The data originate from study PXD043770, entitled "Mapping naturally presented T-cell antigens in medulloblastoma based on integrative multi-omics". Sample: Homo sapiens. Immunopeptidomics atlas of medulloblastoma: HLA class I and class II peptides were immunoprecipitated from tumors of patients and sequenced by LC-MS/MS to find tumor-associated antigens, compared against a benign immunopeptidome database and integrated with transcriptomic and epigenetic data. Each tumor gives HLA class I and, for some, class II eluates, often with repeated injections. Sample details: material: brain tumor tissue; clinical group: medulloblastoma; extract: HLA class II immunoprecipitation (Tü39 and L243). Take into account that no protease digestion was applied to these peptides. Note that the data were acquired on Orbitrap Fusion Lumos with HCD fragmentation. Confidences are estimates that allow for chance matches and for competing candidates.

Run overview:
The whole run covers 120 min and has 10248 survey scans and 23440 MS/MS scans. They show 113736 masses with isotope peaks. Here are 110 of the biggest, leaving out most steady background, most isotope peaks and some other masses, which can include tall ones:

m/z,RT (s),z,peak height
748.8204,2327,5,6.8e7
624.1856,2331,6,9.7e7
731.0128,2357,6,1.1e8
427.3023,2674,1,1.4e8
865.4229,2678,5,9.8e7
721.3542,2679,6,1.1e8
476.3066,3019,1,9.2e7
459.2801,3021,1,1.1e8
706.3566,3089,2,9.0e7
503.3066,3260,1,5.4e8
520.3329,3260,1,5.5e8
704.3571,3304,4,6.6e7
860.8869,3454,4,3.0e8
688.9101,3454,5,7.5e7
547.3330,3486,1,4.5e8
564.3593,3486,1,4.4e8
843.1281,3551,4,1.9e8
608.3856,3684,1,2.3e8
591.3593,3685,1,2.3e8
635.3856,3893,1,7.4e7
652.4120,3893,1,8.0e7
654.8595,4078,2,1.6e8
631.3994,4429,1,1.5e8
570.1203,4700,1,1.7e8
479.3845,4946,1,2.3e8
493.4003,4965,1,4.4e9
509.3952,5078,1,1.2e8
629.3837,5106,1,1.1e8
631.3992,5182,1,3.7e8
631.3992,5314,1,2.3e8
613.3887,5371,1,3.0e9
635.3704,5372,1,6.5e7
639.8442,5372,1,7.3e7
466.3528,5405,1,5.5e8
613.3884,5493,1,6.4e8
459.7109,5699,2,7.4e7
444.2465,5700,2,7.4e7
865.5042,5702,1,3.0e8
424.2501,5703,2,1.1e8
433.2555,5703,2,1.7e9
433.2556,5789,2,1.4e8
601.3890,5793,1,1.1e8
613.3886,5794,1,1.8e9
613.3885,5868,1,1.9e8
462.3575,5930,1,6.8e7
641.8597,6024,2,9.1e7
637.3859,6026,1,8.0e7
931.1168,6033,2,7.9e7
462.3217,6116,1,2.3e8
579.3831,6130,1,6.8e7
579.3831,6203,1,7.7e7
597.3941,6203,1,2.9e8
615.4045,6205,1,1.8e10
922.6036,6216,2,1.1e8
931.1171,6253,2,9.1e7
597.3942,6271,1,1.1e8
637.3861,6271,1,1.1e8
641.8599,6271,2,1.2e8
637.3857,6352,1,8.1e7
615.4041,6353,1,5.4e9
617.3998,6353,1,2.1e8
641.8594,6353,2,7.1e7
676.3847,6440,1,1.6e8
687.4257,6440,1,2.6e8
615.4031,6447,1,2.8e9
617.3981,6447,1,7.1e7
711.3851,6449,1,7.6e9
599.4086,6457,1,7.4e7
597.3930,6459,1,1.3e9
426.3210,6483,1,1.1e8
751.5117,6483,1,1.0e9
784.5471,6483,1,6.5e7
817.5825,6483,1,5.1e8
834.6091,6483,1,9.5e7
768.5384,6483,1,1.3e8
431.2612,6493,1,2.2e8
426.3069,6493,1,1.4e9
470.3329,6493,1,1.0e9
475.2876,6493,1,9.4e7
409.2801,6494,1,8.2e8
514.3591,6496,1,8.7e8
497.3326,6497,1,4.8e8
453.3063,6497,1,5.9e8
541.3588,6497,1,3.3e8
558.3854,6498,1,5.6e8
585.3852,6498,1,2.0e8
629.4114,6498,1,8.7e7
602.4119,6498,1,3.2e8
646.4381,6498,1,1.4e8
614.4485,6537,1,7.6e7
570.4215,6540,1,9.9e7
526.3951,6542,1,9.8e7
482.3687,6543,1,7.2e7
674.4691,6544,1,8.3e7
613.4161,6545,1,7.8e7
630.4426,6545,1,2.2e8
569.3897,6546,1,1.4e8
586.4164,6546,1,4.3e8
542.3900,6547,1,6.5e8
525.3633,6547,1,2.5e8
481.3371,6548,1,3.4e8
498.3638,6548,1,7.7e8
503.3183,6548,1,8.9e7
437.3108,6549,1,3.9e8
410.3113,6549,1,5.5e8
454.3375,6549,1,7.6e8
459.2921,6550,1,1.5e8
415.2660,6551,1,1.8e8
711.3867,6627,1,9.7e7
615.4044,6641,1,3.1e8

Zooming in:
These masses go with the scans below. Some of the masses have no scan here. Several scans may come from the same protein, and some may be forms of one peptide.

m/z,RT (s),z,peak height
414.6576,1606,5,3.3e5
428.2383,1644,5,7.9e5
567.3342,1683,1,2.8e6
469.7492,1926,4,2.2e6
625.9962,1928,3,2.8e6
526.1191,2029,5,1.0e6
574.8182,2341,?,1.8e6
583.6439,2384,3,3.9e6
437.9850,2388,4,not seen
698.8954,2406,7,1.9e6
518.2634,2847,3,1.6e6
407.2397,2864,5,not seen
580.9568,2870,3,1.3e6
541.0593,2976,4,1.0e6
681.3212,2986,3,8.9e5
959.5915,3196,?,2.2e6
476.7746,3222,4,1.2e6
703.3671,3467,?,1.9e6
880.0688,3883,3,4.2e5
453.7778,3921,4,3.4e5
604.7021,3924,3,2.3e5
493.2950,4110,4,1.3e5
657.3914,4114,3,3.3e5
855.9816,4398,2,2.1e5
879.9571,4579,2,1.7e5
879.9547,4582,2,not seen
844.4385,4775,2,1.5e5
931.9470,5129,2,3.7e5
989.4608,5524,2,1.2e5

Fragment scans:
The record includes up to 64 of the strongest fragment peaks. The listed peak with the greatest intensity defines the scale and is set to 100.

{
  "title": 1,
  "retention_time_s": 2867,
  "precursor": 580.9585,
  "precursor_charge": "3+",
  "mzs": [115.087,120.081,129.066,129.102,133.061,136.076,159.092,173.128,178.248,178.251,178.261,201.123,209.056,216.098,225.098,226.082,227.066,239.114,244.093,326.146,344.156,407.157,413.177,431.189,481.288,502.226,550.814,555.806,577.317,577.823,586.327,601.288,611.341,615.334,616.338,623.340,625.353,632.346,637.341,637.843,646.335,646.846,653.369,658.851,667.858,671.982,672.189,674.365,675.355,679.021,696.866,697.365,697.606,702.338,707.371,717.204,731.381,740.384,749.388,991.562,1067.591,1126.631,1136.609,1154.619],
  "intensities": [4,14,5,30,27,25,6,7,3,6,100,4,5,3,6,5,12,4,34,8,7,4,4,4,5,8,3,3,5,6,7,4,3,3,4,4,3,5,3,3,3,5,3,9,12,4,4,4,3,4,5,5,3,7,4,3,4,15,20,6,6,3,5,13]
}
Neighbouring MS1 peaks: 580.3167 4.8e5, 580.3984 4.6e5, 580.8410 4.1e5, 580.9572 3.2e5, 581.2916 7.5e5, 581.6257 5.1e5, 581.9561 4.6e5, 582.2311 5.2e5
Matched peaks: 136.076: imm(Y); 216.098: y4++; 226.082: b2-H2O; 227.066: b2-NH3; 244.093: b2; 326.146: y3-H2O; 344.156: y3; 407.157: b3; 413.177: y4-H2O; 431.189: y4; 502.226: y5; 577.317: y11-H2O++; 577.823: y11-H2O++ isotope; 586.327: y11++; 601.288: y6; 658.851: y12-H2O++; 667.858: y12++; 702.338: y7; 740.384: y13-H2O++; 749.388: y13++; 1154.619: y11-NH3
Likeliest peptide: DQYYLRVTTVASHTS 99%
Source protein: Clusterin (CLU, P10909)

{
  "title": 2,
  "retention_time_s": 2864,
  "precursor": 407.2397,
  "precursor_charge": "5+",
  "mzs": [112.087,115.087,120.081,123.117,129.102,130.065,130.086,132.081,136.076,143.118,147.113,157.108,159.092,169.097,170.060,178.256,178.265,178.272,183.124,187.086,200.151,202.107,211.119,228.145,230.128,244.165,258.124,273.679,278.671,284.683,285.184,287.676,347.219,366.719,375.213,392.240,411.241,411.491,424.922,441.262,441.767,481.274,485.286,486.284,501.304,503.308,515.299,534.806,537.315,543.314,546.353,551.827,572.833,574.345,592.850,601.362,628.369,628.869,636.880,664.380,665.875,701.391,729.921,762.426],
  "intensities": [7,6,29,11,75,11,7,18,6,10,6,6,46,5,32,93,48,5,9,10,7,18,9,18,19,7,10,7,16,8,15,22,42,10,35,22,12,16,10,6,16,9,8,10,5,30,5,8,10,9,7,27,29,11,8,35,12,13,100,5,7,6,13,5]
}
Matched peaks: 112.087: imm(R-NH3); 120.081: imm(F); 129.102: y1-H2O; 130.086: y1-NH3; 147.113: y1; 159.092: imm(W); 200.151: a2; 211.119: b2-NH3; 228.145: b2; 230.128: int. AW-CO; 244.165: y2; 258.124: int. AW; 278.671: b5-H2O++; 287.676: b5++; 347.219: a3; 375.213: b3; 424.922: y11+++; 485.286: int. RLSQ; 486.284: b4-NH3; 503.308: b4; 543.314: y9-NH3++; 546.353: a5; 551.827: y9++; 574.345: b5; 592.850: y10-NH3++; 601.362: y10++; 628.369: y11-NH3++; 628.869: y11-NH3++ isotope; 636.880: y11++; 729.921: y12++; 762.426: y6
Likeliest peptide: RAFKAWAVARLSQRFPK 99%
Source protein: Albumin (ALB, P02768)

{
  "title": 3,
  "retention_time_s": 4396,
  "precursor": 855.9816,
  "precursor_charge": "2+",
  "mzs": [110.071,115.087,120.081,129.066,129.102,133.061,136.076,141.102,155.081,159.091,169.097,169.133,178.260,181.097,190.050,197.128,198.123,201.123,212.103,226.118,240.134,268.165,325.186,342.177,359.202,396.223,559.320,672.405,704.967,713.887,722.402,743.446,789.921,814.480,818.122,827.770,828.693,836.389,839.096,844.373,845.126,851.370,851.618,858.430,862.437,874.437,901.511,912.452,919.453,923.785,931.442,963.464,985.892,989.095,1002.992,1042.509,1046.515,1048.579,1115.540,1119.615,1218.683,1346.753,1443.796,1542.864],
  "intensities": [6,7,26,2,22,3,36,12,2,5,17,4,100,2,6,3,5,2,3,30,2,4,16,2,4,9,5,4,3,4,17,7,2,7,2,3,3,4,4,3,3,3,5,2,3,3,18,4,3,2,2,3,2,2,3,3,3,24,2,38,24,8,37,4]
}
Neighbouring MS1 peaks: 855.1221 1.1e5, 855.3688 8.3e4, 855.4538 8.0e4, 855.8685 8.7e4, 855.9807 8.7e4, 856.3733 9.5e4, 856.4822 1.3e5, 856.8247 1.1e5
Matched peaks: 120.081: imm(F); 141.102: a2; 169.097: b2; 169.133: int. PV-CO; 197.128: int. PV; 198.123: int. PQ-CO; 201.123: int. LS; 226.118: int. PQ; 268.165: b3; 325.186: int. VPQ; 342.177: y3-NH3; 359.202: y3; 396.223: int. PQVA; 559.320: y5; 672.405: y6; 713.887: y14-NH3++; 722.402: y14++; 743.446: y7; 814.480: y8; 901.511: y9; 1048.579: y10; 1119.615: y11; 1218.683: y12; 1346.753: y13; 1443.796: y14; 1542.864: y15
Likeliest peptide: APVPQVAFSAALSLPRS 99%
Source protein: EMILIN-1 (EMILIN1, Q9Y6C2)

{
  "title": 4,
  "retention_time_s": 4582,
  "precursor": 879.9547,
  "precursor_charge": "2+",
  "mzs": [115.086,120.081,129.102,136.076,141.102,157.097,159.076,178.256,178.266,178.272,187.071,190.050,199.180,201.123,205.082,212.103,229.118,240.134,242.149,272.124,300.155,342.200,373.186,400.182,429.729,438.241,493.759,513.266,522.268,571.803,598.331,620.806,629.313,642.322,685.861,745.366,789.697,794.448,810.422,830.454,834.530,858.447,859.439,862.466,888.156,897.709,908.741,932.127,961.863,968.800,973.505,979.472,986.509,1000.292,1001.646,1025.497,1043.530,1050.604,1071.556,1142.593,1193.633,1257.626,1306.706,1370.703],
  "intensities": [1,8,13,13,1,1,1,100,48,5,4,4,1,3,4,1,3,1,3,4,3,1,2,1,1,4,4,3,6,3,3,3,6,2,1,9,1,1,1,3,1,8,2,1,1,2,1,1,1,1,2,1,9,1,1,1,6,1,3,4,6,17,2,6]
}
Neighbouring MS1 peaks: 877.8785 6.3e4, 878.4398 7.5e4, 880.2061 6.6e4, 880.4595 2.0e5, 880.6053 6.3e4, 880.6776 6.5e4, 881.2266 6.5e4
Matched peaks: 159.076: a2; 187.071: b2; 205.082: y2; 272.124: int. GVD; 300.155: int. LAD; 342.200: int. DLL; 400.182: int. QGVD; 429.729: b8++; 493.759: b9++; 513.266: b10-H2O++; 522.268: b10++; 571.803: b11++; 598.331: b6; 620.806: b12-NH3++; 629.313: b12++; 685.861: b13++; 745.366: b7; 794.448: b8-CH4SO; 830.454: a8; 858.447: b8; 986.509: b9; 1043.530: b10; 1142.593: b11; 1193.633: b12-CH4SO; 1257.626: b12; 1306.706: b13-CH4SO; 1370.703: b13
Likeliest peptide: ADARALM[+15.9949]LQGVDLLADA 99%
Source protein: 60 kDa heat shock protein, mitochondrial (HSPD1, P10809)

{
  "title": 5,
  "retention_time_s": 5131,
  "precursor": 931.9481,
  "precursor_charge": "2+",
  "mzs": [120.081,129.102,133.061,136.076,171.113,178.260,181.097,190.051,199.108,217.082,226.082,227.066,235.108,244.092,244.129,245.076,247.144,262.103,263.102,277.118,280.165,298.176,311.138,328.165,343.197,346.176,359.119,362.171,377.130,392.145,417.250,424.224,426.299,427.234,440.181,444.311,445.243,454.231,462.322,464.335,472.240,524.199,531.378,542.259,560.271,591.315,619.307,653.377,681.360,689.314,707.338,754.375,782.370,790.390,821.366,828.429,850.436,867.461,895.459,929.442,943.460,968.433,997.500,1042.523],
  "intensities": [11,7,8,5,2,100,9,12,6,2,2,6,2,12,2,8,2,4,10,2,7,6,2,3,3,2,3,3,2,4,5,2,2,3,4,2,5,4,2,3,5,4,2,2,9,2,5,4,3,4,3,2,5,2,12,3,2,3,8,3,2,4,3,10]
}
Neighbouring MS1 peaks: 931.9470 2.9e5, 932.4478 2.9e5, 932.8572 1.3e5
Matched peaks: 120.081: imm(F); 133.061: y1; 136.076: imm(Y); 244.092: y2-H2O; 245.076: y2-NH3; 262.103: y2; 280.165: int. PTV-H2O; 298.176: int. PTV; 328.165: int. FPT-H2O; 343.197: b3; 346.176: int. FPT; 359.119: y3-H2O; 362.171: int. VFD; 377.130: y3; 392.145: int. FDE; 424.224: int. FYL; 440.181: int. EFY; 445.243: int. FPTV; 454.231: b4-H2O; 472.240: b4; 524.199: y4; 560.271: int. PTVFD; 591.315: a5; 619.307: b5; 689.314: int. PTVFDE; 754.375: a6; 782.370: b6; 821.366: y7; 867.461: a7; 895.459: b7; 968.433: y8; 1042.523: b8
Likeliest peptide: VDKEFYLFPTVFDEN 99%
Source protein: Ceruloplasmin (CP, P00450)

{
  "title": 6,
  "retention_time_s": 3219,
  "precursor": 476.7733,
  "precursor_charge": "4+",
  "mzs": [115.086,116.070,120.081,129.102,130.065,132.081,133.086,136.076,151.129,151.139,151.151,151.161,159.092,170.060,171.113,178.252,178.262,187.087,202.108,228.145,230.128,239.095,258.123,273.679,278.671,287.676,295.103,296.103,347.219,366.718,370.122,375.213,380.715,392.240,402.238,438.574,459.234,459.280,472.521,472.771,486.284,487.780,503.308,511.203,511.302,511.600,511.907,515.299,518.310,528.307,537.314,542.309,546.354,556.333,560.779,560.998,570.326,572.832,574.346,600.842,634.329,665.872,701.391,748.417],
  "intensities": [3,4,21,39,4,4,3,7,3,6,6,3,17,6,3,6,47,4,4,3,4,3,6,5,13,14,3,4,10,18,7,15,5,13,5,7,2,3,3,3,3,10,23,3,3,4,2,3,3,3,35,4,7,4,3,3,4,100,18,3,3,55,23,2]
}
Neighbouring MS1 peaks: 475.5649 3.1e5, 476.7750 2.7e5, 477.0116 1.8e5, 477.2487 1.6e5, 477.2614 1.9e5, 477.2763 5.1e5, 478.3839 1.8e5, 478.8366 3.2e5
Relative to scan 2, the neutral mass is about 128.10 Da lighter. Recurring here: scan 2's b2, b3, b4, b5 and b5++. Moved by the same mass, divided by the ion's charge: scan 2's y2 to 116.070 (y1 here), y6 to 634.329 (y5 here), y9++ to 487.780 (y8++ here), y10++ to 537.314 (y9++ here), y11++ to 572.832 (y10++ here).
Matched peaks: 116.070: y1; 120.081: imm(F); 159.092: imm(W); 171.113: int. AV; 228.145: b2; 230.128: int. AW-CO; 258.123: int. AW; 278.671: b5-H2O++; 287.676: b5++; 347.219: a3; 375.213: b3; 380.715: b6++; 472.521: prec-NH3++++; 472.771: prec-NH3++++ isotope; 486.284: b4-NH3; 487.780: y8++; 503.308: b4; 528.307: y9-H2O++; 537.314: y9++; 546.354: a5; 556.333: b5-H2O; 572.832: y10++; 574.346: b5; 634.329: y5; 665.872: y11++; 701.391: y12++
Likeliest peptide: RAFKAWAVARLSQRFP 99%
Source protein: Albumin (ALB, P02768)

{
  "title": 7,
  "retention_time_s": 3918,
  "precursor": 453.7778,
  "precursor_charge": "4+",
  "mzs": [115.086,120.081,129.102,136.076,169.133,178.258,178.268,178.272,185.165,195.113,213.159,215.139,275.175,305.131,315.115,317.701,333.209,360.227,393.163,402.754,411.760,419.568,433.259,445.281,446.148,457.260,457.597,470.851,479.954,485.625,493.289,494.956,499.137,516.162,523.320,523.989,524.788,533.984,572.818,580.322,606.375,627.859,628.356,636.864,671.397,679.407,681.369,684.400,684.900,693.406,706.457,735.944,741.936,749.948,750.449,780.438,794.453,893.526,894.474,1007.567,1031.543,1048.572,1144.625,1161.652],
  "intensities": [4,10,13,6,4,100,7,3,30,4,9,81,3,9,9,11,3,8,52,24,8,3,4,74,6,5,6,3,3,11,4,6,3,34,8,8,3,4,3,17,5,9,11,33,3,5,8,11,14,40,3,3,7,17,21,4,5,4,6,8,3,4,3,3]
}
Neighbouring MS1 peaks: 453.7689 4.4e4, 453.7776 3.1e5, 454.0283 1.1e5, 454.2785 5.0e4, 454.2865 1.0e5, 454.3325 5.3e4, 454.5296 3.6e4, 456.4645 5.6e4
Matched peaks: 120.081: imm(F); 136.076: imm(Y); 185.165: a2; 213.159: b2; 215.139: y2; 533.984: y13+++; 706.457: y6; 893.526: b7
Likeliest peptide: VLYRIFTVNHKLLPV 90%
Source protein: Complement C3 (C3, P01024)

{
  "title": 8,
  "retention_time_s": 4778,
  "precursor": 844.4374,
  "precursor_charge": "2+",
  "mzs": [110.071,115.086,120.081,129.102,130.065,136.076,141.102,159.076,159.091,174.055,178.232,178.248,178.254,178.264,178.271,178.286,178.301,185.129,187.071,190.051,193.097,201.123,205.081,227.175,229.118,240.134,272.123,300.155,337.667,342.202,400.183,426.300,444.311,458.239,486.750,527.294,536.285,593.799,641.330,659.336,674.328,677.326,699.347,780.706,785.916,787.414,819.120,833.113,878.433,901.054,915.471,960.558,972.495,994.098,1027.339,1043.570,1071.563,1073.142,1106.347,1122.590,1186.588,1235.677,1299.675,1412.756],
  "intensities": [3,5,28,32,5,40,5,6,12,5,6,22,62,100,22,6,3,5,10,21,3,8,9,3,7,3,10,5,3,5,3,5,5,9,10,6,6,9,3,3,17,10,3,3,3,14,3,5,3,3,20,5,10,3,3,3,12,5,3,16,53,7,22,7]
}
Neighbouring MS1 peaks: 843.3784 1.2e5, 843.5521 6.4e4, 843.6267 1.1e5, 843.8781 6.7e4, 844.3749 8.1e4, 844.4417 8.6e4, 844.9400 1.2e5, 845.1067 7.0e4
Compared with scan 4, the neutral mass is about 71.03 Da lighter. Recurring here: scan 4's y2. Moved by the same mass, divided by the ion's charge: scan 4's b6 to 527.294 (b5 here), b7 to 674.328 (b6 here), b8 to 787.414 (b7 here), b9 to 915.471 (b8 here), b9++ to 458.239 (b8++ here).
Matched peaks: 159.076: a2; 187.071: b2; 205.081: y2; 272.123: int. GVD; 300.155: int. LAD; 342.202: int. DLL; 400.183: int. QGVD; 458.239: b8++; 486.750: b9++; 527.294: b5; 536.285: b10++; 593.799: b11++; 641.330: b12-H2O++; 674.328: b6; 787.414: b7; 915.471: b8; 972.495: b9; 1043.570: a10; 1071.563: b10; 1122.590: b11-CH4SO; 1186.588: b11; 1235.677: b12-CH4SO; 1299.675: b12; 1412.756: b13
Likeliest peptide: DARALM[+15.9949]LQGVDLLADA 99%
Source protein: 60 kDa heat shock protein, mitochondrial (HSPD1, P10809)

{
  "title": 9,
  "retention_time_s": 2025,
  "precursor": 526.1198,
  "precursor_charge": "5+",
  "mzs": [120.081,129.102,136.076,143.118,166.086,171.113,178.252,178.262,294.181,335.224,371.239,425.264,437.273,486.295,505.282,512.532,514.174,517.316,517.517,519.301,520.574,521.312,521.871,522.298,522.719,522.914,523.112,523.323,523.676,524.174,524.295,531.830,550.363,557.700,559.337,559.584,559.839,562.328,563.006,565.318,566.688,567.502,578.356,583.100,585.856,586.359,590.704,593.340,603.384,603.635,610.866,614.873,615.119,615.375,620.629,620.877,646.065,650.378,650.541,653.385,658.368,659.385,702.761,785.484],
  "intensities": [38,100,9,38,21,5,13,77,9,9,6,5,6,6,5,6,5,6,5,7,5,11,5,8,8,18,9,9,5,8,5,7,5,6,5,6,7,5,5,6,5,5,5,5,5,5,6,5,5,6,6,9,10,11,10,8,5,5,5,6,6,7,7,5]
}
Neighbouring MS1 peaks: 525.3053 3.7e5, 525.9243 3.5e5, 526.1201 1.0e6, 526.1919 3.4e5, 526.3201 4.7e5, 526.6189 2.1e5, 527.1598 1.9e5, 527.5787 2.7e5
Matched peaks: 120.081: imm(F); 143.118: a2; 166.086: y1; 171.113: b2; 294.181: y2; 335.224: b6++; 371.239: int. KNK; 437.273: b12+++; 486.295: b13+++; 517.316: int. QKFI; 521.312: y4; 522.719: prec-NH3^5; 522.914: prec-NH3^5 isotope; 523.112: prec-NH3^5 2nd isotope; 566.688: b15+++; 585.856: y10++; 586.359: y10++ isotope; 650.378: y11-H2O++; 653.385: y17+++; 658.368: y5; 659.385: y11++; 702.761: b19+++; 785.484: b14++
Likeliest peptide: GLKNKKGAKQQKFIKAVTHQVKF 90%
Source protein: Zinc finger CCCH domain-containing protein 15 (ZC3H15, Q8WU90)

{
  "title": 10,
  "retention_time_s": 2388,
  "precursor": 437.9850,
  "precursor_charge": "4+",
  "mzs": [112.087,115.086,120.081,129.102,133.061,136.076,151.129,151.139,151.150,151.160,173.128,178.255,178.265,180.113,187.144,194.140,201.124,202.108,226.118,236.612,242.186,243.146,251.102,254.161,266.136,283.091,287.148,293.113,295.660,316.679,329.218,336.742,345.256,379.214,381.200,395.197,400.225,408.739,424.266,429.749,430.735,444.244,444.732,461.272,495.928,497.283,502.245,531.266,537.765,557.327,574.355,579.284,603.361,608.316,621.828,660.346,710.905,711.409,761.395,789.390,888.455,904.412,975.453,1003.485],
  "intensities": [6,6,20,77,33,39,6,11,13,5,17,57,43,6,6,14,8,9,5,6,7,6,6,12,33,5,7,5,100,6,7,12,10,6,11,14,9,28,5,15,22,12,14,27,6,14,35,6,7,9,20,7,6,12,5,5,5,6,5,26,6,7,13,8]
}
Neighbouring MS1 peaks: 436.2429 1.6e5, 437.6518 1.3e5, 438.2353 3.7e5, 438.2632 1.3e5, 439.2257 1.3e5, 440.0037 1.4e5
Matched peaks: 112.087: imm(R-NH3); 133.061: y1; 136.076: imm(Y); 254.161: b2; 329.218: int. LKS; 395.197: b6++; 444.244: y4-NH3; 444.732: b7++; 461.272: y4; 497.283: b4; 502.245: b8++; 537.765: b9++; 557.327: y5-NH3; 574.355: y5; 579.284: b10-H2O++; 660.346: b5; 761.395: a6; 789.390: b6; 888.455: b7; 1003.485: b8
Likeliest peptide: RPKDYEVDATLKSLN 99%
Source protein: Collagen alpha-2(I) chain (COL1A2, P08123)

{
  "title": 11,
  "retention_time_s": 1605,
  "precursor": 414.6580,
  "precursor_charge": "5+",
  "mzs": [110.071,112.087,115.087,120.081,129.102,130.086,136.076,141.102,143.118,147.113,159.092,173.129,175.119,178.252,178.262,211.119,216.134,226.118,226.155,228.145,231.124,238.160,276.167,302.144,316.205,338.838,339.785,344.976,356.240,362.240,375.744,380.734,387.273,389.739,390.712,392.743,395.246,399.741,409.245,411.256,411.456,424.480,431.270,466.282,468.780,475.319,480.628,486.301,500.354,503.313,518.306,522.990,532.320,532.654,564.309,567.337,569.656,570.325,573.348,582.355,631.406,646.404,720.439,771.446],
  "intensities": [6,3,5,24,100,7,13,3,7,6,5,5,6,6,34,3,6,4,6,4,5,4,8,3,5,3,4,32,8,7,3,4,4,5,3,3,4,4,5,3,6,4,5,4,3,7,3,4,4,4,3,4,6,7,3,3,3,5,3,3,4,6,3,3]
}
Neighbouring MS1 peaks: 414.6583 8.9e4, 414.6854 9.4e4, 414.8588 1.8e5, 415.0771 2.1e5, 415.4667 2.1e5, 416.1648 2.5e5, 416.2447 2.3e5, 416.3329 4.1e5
Matched peaks: 110.071: imm(H); 112.087: imm(R-NH3); 120.081: imm(F); 129.102: y1-H2O; 130.086: y1-NH3; 147.113: y1; 211.119: b2-NH3; 228.145: b2; 316.205: b5++; 356.240: b3; 362.240: y3; 380.734: b6-H2O++; 389.739: b6++; 411.256: prec-NH3^5; 411.456: prec-NH3^5 isotope; 431.270: y11+++; 475.319: y4; 503.313: b4; 522.990: y13+++; 532.320: b13+++; 532.654: b13+++ isotope; 567.337: int. PGRQK; 631.406: b5; 646.404: y11++; 720.439: b12-H2O++
Likeliest peptide: RAKFKFPGRQKIHISKK 99%
Source protein: Ribosomal protein uL16-like (RPL10L, Q96L21) (or a close relative)

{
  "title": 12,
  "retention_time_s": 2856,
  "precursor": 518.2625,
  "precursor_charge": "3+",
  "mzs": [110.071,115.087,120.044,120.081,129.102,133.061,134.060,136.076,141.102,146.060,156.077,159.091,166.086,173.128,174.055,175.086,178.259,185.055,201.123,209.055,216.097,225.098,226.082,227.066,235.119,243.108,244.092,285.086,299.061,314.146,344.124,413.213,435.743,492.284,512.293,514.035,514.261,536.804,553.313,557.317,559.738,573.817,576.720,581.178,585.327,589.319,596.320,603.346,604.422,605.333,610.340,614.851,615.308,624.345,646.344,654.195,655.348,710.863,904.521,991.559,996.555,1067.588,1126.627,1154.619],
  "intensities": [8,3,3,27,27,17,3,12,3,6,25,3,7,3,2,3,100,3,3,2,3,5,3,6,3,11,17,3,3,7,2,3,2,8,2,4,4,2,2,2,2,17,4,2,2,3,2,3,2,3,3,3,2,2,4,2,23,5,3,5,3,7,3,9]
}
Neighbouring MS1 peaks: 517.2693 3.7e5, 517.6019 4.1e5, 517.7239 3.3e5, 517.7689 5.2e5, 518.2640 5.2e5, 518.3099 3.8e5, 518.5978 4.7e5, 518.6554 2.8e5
Against scan 1, this peptide measures about 188.09 Da lighter. The peaks in common include that scan's b2. Shifted by that mass, divided by the ion's charge: that scan's y4 to 243.108 (y2 here), y5 to 314.146 (y3 here), y7 to 514.261 (y5 here), y11++ to 492.284 (y9++ here), y12++ to 573.817 (y10++ here).
Matched peaks: 110.071: imm(H); 136.076: imm(Y); 156.077: y1; 216.097: a2; 225.098: y2-H2O; 226.082: b2-H2O; 227.066: b2-NH3; 243.108: y2; 244.092: b2; 314.146: y3; 413.213: y4; 435.743: y8++; 492.284: y9++; 514.261: y5; 573.817: y10++; 596.320: int. YYLR; 615.308: y6; 646.344: y11-H2O++; 655.348: y11++; 710.863: y12-NH3++
Likeliest peptide: DQYYLRVTTVASH 99%
Source protein: Clusterin (CLU, P10909)

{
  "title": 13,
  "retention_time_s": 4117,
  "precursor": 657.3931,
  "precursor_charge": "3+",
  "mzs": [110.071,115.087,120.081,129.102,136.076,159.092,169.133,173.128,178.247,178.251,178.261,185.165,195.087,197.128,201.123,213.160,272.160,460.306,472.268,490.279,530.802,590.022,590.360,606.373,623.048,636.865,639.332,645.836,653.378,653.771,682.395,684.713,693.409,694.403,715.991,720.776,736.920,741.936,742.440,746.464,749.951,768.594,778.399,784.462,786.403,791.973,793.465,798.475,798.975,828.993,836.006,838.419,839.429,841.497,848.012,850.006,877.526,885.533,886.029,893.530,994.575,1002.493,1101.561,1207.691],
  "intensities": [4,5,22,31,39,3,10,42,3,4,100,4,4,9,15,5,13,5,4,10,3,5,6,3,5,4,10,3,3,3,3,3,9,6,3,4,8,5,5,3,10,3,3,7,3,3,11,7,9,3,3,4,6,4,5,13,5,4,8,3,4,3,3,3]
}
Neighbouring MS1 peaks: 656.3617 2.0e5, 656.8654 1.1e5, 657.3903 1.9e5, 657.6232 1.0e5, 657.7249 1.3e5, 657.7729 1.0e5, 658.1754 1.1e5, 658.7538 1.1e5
Matched peaks: 110.071: imm(H); 120.081: imm(F); 136.076: imm(Y); 173.128: a2; 201.123: b2; 272.160: y3; 530.802: y10-NH3++; 736.920: b12++; 746.464: b6; 784.462: b13-H2O++; 793.465: b13++; 828.993: y14++; 841.497: b14-NH3++; 850.006: b14++; 877.526: y8; 885.533: y15++; 886.029: y15++ isotope; 893.530: b7; 994.575: b8; 1207.691: b10
Likeliest peptide: TVLYRIFTVNHKLLPVG 99%
Source protein: Complement C3 (C3, P01024)

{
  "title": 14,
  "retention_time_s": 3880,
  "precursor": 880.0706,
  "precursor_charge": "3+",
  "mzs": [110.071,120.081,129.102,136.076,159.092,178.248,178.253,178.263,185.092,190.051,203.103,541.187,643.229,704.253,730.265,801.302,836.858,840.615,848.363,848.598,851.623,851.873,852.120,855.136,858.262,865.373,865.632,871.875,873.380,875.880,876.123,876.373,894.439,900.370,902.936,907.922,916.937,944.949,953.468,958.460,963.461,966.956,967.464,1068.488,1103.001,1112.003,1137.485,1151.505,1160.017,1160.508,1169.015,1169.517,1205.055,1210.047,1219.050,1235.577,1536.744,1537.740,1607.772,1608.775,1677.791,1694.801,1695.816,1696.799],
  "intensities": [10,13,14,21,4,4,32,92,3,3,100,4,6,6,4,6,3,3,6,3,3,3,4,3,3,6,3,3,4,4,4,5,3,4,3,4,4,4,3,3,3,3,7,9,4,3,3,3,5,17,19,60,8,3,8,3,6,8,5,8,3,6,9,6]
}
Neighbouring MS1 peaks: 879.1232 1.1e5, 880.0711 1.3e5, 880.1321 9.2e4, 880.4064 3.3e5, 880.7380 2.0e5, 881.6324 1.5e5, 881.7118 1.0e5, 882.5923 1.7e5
Matched peaks: 110.071: imm(H); 136.076: imm(Y); 185.092: y2-H2O; 203.103: y2; 541.187: b5; 704.253: b6; 907.922: b16-NH3++; 966.956: b17++; 967.464: b17++ isotope; 1103.001: b20-NH3++; 1160.017: b21-H2O++; 1160.508: b21-NH3++; 1169.015: b21++; 1210.047: b22-NH3++; 1235.577: b10; 1536.744: b13; 1537.740: b13 isotope; 1607.772: b14; 1608.775: b14 isotope; 1677.791: b15-NH3; 1694.801: b15; 1695.816: b15 isotope
Likeliest peptide: [-17.0265]-QGEDQYYLRVTTVASHTSDSDVPS 90%
Source protein: Clusterin (CLU, P10909)

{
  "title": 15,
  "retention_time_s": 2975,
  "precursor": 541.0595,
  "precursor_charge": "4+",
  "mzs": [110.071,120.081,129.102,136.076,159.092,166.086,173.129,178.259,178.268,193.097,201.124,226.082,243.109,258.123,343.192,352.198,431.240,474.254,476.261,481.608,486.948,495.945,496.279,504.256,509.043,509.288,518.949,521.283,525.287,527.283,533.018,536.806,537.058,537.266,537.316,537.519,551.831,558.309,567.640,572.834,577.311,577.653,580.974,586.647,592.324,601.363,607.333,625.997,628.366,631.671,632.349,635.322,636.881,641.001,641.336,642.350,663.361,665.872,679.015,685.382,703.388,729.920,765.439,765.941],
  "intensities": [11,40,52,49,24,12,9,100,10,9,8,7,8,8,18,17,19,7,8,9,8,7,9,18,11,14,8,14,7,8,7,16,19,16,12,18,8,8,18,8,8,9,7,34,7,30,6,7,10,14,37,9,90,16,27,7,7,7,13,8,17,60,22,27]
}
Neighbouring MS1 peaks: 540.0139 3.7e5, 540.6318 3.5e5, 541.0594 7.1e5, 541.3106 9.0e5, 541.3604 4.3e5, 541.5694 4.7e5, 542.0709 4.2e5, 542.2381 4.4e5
Relative to scan 2, the neutral mass is about 129.05 Da heavier. Shared peaks include scan 2's y9++, y10++, y11++ and y12++. Moved by the same mass, divided by the ion's charge: scan 2's b3 to 504.256 (b4 here), b4 to 632.349 (b5 here), b5 to 703.388 (b6 here), b5++ to 352.198 (b6++ here).
Matched peaks: 120.081: imm(F); 129.102: y1-H2O; 159.092: imm(W); 343.192: b6-H2O++; 352.198: b6++; 476.261: a4; 486.948: y12+++; 496.279: b13+++; 504.256: b4; 521.283: b9-H2O++; 536.806: prec-NH3++++; 537.058: prec-NH3++++ isotope; 551.831: y9++; 601.363: y10++; 628.366: y11-NH3++; 632.349: b5; 636.881: y11++; 685.382: b6-H2O; 703.388: b6; 729.920: y12++; 765.439: y13++; 765.941: y13++ isotope
Likeliest peptide: ERAFKAWAVARLSQRFPK 90%
Source protein: Albumin (ALB, P02768)

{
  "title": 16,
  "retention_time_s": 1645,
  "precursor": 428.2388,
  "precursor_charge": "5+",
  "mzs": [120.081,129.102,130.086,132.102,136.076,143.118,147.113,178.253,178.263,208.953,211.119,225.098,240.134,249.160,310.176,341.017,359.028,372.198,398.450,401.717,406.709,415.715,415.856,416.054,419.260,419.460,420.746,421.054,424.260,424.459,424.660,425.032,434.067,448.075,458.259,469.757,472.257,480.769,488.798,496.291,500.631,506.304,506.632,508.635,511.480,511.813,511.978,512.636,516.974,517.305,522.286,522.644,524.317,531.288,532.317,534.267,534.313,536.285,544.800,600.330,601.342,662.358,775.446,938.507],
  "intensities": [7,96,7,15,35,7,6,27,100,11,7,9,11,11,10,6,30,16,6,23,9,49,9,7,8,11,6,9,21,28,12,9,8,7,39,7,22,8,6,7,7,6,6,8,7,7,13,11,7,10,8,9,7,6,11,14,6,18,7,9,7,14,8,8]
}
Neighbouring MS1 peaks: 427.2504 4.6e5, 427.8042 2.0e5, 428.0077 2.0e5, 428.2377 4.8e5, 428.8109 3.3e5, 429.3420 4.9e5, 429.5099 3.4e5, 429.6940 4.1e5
Matched peaks: 129.102: y1-H2O; 130.086: y1-NH3; 136.076: imm(Y); 147.113: y1; 211.119: b2-NH3; 310.176: y2; 372.198: b4; 406.709: b8-H2O++; 415.715: b8++; 469.757: y7++; 472.257: b9++; 534.267: y4; 536.285: b10++; 600.330: b11++; 662.358: y5; 775.446: y6; 938.507: y7
Likeliest peptide: RAGSSRQSIQKYIKSHYK 99%
Source protein: Histone H1.0 (H1-0, P07305)

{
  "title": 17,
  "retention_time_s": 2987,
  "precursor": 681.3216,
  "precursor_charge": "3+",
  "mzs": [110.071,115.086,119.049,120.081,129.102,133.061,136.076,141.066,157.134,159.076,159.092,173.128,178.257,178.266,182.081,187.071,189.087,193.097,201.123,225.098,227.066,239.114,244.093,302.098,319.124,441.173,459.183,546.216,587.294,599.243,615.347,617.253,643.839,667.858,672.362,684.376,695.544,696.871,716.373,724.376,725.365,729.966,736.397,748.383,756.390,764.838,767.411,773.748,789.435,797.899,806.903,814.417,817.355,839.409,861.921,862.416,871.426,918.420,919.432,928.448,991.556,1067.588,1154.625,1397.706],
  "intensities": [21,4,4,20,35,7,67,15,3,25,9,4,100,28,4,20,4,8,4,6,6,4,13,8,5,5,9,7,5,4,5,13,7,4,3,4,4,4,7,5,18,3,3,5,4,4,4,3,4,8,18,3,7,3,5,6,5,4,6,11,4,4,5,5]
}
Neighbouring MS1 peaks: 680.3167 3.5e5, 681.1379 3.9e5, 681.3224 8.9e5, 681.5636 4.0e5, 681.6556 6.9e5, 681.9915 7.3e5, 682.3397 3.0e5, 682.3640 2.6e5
Matched peaks: 110.071: imm(H); 136.076: imm(Y); 159.076: a2; 173.128: int. VT-CO; 187.071: b2; 189.087: int. TS; 201.123: int. VT; 225.098: int. SH; 239.114: int. HT; 244.093: int. DQ; 302.098: b3; 441.173: y4-H2O; 459.183: y4; 546.216: y5; 587.294: y11++; 599.243: y6-H2O; 617.253: y6; 643.839: y12++; 716.373: y13-H2O++; 725.365: y13++; 797.899: y14-H2O++; 806.903: y14++; 861.921: y15-H2O++; 862.416: y15-NH3++; 918.420: y9; 919.432: y16-H2O++; 928.448: y16++
Likeliest peptide: GEDQYYLRVTTVASHTSD 99%
Source protein: Clusterin (CLU, P10909)

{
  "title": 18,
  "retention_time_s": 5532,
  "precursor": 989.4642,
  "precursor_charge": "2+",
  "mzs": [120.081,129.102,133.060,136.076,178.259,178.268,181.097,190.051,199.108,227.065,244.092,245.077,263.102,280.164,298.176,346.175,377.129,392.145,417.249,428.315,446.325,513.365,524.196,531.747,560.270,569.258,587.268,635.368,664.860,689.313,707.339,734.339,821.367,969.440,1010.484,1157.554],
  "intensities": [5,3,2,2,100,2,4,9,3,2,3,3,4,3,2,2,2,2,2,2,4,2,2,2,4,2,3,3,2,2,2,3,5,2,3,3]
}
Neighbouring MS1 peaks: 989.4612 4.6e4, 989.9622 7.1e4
Against scan 5, this peptide measures about 115.03 Da heavier. Shared peaks include scan 5's y1, y3, y4 and y7. Shifted by that mass: that scan's b4 to 587.268 (b5 here), b5 to 734.339 (b6 here), b7 to 1010.484 (b8 here), b8 to 1157.554 (b9 here).
Matched peaks: 120.081: imm(F); 133.060: y1; 136.076: imm(Y); 244.092: y2-H2O; 245.077: y2-NH3; 377.129: y3; 524.196: y4; 569.258: b5-H2O; 587.268: b5; 734.339: b6; 821.367: y7; 1010.484: b8; 1157.554: b9
Likeliest peptide: DVDKEFYLFPTVFDEN 90%
Source protein: Ceruloplasmin (CP, P00450)

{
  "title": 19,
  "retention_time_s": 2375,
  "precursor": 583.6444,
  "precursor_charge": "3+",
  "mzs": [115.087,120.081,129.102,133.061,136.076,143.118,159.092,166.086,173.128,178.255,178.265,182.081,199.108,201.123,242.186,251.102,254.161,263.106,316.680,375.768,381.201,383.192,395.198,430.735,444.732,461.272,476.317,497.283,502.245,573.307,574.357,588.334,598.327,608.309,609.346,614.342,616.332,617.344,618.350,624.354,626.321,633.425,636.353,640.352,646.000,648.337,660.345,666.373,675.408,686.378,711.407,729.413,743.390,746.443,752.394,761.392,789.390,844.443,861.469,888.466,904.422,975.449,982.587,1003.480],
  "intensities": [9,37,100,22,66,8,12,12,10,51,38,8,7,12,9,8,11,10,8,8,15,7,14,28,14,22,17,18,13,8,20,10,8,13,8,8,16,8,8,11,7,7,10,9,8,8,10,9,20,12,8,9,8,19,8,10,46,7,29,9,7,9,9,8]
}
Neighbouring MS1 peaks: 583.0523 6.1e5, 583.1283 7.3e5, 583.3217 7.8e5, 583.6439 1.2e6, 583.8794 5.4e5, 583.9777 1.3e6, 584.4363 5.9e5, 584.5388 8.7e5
Same neutral mass as scan 10, at another charge and at about the same time. Shared peaks include scan 10's b6, b6++, b7++, b8, b8++, y1, y4 and y5.
Matched peaks: 133.061: y1; 136.076: imm(Y); 254.161: b2; 395.198: b6++; 444.732: b7++; 461.272: y4; 497.283: b4; 502.245: b8++; 574.357: y5; 660.345: b5; 675.408: y6; 729.413: y7-NH3; 743.390: b13-H2O++; 746.443: y7; 752.394: b13++; 761.392: a6; 789.390: b6; 844.443: y8-NH3; 861.469: y8; 1003.480: b8
Likeliest peptide: RPKDYEVDATLKSLN 99%
Source protein: Collagen alpha-2(I) chain (COL1A2, P08123)

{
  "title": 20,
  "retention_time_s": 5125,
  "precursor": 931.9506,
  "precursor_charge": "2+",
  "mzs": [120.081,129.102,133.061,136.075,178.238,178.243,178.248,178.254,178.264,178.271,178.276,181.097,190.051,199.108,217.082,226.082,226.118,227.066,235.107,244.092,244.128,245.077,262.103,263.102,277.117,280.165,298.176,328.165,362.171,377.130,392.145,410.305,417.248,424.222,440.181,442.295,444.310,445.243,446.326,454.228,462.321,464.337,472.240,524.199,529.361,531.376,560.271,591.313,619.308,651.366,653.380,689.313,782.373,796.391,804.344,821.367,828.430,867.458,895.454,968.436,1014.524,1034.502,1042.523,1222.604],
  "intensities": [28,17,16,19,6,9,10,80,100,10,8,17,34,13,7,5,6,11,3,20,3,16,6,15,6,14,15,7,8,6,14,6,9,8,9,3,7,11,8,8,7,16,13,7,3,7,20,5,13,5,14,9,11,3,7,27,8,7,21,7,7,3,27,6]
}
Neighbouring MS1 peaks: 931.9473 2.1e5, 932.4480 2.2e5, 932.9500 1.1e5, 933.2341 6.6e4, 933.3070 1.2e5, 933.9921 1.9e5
The same precursor as scan 5 and at about the same time. Shared peaks include scan 5's b7, b8, y1, y2, y3, y4, y7 and y8.
Matched peaks: 120.081: imm(F); 133.061: y1; 136.075: imm(Y); 244.092: y2-H2O; 245.077: y2-NH3; 262.103: y2; 280.165: int. PTV-H2O; 298.176: int. PTV; 362.171: int. VFD; 377.130: y3; 392.145: int. FDE; 424.222: int. FYL; 440.181: int. EFY; 445.243: int. FPTV; 454.228: b4-H2O; 472.240: b4; 524.199: y4; 560.271: int. PTVFD; 591.313: a5; 619.308: b5; 689.313: int. PTVFDE; 782.373: b6; 804.344: y7-NH3; 821.367: y7; 867.458: a7; 895.454: b7; 968.436: y8; 1014.524: a8; 1042.523: b8; 1222.604: b10-H2O
Likeliest peptide: VDKEFYLFPTVFDEN 99%
Source protein: Ceruloplasmin (CP, P00450)

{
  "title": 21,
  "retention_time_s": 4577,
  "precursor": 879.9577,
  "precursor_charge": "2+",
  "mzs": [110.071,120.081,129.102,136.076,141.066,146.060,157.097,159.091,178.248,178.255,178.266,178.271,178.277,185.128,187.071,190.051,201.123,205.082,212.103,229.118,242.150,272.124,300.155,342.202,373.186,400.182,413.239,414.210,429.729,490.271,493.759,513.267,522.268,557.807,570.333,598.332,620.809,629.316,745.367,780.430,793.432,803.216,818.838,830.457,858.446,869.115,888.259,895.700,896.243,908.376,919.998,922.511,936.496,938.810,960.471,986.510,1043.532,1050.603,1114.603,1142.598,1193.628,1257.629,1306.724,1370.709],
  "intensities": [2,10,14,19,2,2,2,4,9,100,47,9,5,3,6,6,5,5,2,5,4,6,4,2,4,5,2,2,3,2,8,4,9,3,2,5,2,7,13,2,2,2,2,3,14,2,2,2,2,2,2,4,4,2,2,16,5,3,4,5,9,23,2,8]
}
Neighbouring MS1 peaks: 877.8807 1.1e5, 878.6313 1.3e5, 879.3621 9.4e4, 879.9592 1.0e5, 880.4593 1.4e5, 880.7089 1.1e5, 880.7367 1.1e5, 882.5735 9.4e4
Same precursor as scan 4 and at about the same time. The peaks in common include that scan's b9++, b10, b10++, b11, b12, b12++, b13 and y2.
Matched peaks: 187.071: b2; 205.082: y2; 272.124: int. GVD; 300.155: int. LAD; 342.202: int. DLL; 400.182: int. QGVD; 413.239: int. DLLA; 414.210: b4; 429.729: b8++; 493.759: b9++; 513.267: b10-H2O++; 522.268: b10++; 570.333: a6; 598.332: b6; 620.809: b12-NH3++; 629.316: b12++; 745.367: b7; 830.457: a8; 858.446: b8; 922.511: b9-CH4SO; 986.510: b9; 1043.532: b10; 1114.603: a11; 1142.598: b11; 1193.628: b12-CH4SO; 1257.629: b12; 1370.709: b13
Likeliest peptide: ADARALM[+15.9949]LQGVDLLADA 99%
Source protein: 60 kDa heat shock protein, mitochondrial (HSPD1, P10809)

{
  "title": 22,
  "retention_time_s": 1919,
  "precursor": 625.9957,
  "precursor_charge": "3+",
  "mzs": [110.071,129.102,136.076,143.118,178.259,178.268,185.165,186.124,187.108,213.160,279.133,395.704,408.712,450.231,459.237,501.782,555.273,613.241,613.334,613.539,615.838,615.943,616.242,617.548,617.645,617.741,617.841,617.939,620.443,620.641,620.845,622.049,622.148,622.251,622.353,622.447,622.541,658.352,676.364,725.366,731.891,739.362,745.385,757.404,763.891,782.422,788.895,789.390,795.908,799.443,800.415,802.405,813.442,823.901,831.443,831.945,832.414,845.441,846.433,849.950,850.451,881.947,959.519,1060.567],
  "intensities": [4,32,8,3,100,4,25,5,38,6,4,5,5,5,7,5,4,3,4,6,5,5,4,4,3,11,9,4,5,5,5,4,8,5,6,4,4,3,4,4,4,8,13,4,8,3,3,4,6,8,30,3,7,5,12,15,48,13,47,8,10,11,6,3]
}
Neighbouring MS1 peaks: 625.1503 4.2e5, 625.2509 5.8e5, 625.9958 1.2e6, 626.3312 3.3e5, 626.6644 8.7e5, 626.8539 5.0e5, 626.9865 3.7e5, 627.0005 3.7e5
Matched peaks: 110.071: imm(H); 136.076: imm(Y); 185.165: a2; 187.108: y2; 213.160: b2; 408.712: b6++; 450.231: b7-H2O++; 459.237: b7++; 658.352: y6; 731.891: y13-CH4SO++; 745.385: y7; 763.891: y13++; 795.908: b13++; 800.415: y14-CH4SO++; 823.901: y14-NH3++; 832.414: y14++; 845.441: b14++; 846.433: y8; 849.950: y15-CH4SO++; 850.451: y15-CH4SO++ isotope; 881.947: y15++; 959.519: y9; 1060.567: y10
Likeliest peptide: IVHRYM[+15.9949]TITSERSVPA 99%
Source protein: EGF-containing fibulin-like extracellular matrix protein 2 (EFEMP2, O95967)

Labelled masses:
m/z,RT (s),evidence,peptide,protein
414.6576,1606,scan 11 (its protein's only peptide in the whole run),RAKFKFPGRQKIHISKK,RPL10L (or a close relative) (rests on one peptide)
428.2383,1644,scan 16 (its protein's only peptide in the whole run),RAGSSRQSIQKYIKSHYK,H1-0 (rests on one peptide)
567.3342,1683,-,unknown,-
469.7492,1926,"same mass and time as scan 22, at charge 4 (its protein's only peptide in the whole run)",IVHRYM[+15.9949]TITSERSVPA,EFEMP2 (rests on one peptide)
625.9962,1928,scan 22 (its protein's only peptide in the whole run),IVHRYM[+15.9949]TITSERSVPA,EFEMP2 (rests on one peptide)
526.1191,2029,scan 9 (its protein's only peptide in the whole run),GLKNKKGAKQQKFIKAVTHQVKF,ZC3H15 (rests on one peptide)
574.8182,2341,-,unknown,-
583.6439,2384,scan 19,RPKDYEVDATLKSLN,COL1A2
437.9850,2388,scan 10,RPKDYEVDATLKSLN,COL1A2
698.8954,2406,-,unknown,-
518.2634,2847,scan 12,DQYYLRVTTVASH,CLU
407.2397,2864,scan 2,RAFKAWAVARLSQRFPK,ALB
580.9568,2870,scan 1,DQYYLRVTTVASHTS,CLU
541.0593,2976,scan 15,ERAFKAWAVARLSQRFPK,ALB
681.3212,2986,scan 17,GEDQYYLRVTTVASHTSD,CLU
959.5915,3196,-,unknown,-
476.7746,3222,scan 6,RAFKAWAVARLSQRFP,ALB
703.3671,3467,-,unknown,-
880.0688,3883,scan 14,[-17.0265]-QGEDQYYLRVTTVASHTSDSDVPS,CLU
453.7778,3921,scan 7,VLYRIFTVNHKLLPV,C3
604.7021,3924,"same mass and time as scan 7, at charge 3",VLYRIFTVNHKLLPV,C3
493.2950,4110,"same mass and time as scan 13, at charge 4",TVLYRIFTVNHKLLPVG,C3
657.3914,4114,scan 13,TVLYRIFTVNHKLLPVG,C3
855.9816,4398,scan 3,APVPQVAFSAALSLPRS,EMILIN1
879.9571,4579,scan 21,ADARALM[+15.9949]LQGVDLLADA,HSPD1
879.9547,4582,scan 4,ADARALM[+15.9949]LQGVDLLADA,HSPD1
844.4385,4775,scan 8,DARALM[+15.9949]LQGVDLLADA,HSPD1
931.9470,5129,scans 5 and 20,VDKEFYLFPTVFDEN,CP
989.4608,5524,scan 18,DVDKEFYLFPTVFDEN,CP

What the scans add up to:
- Scans 1, 12, 14 and 17: 4 peptides of Clusterin (CLU, P10909). These scans cover residues 377-400 of its 449 residues.
- Scans 2, 6 and 15: 3 peptides of Albumin (ALB, P02768). These scans cover residues 232-249 of its 609 residues.
- Scans 4, 8 and 21: 2 peptides of 60 kDa heat shock protein, mitochondrial (HSPD1, P10809). These scans cover residues 34-50 of its 573 residues.
- Scans 5, 18 and 20: 2 peptides of Ceruloplasmin (CP, P00450). These scans cover residues 573-588 of its 1065 residues.
- Scans 7 and 13: 2 peptides of Complement C3 (C3, P01024). These scans cover residues 144-160 of its 1663 residues.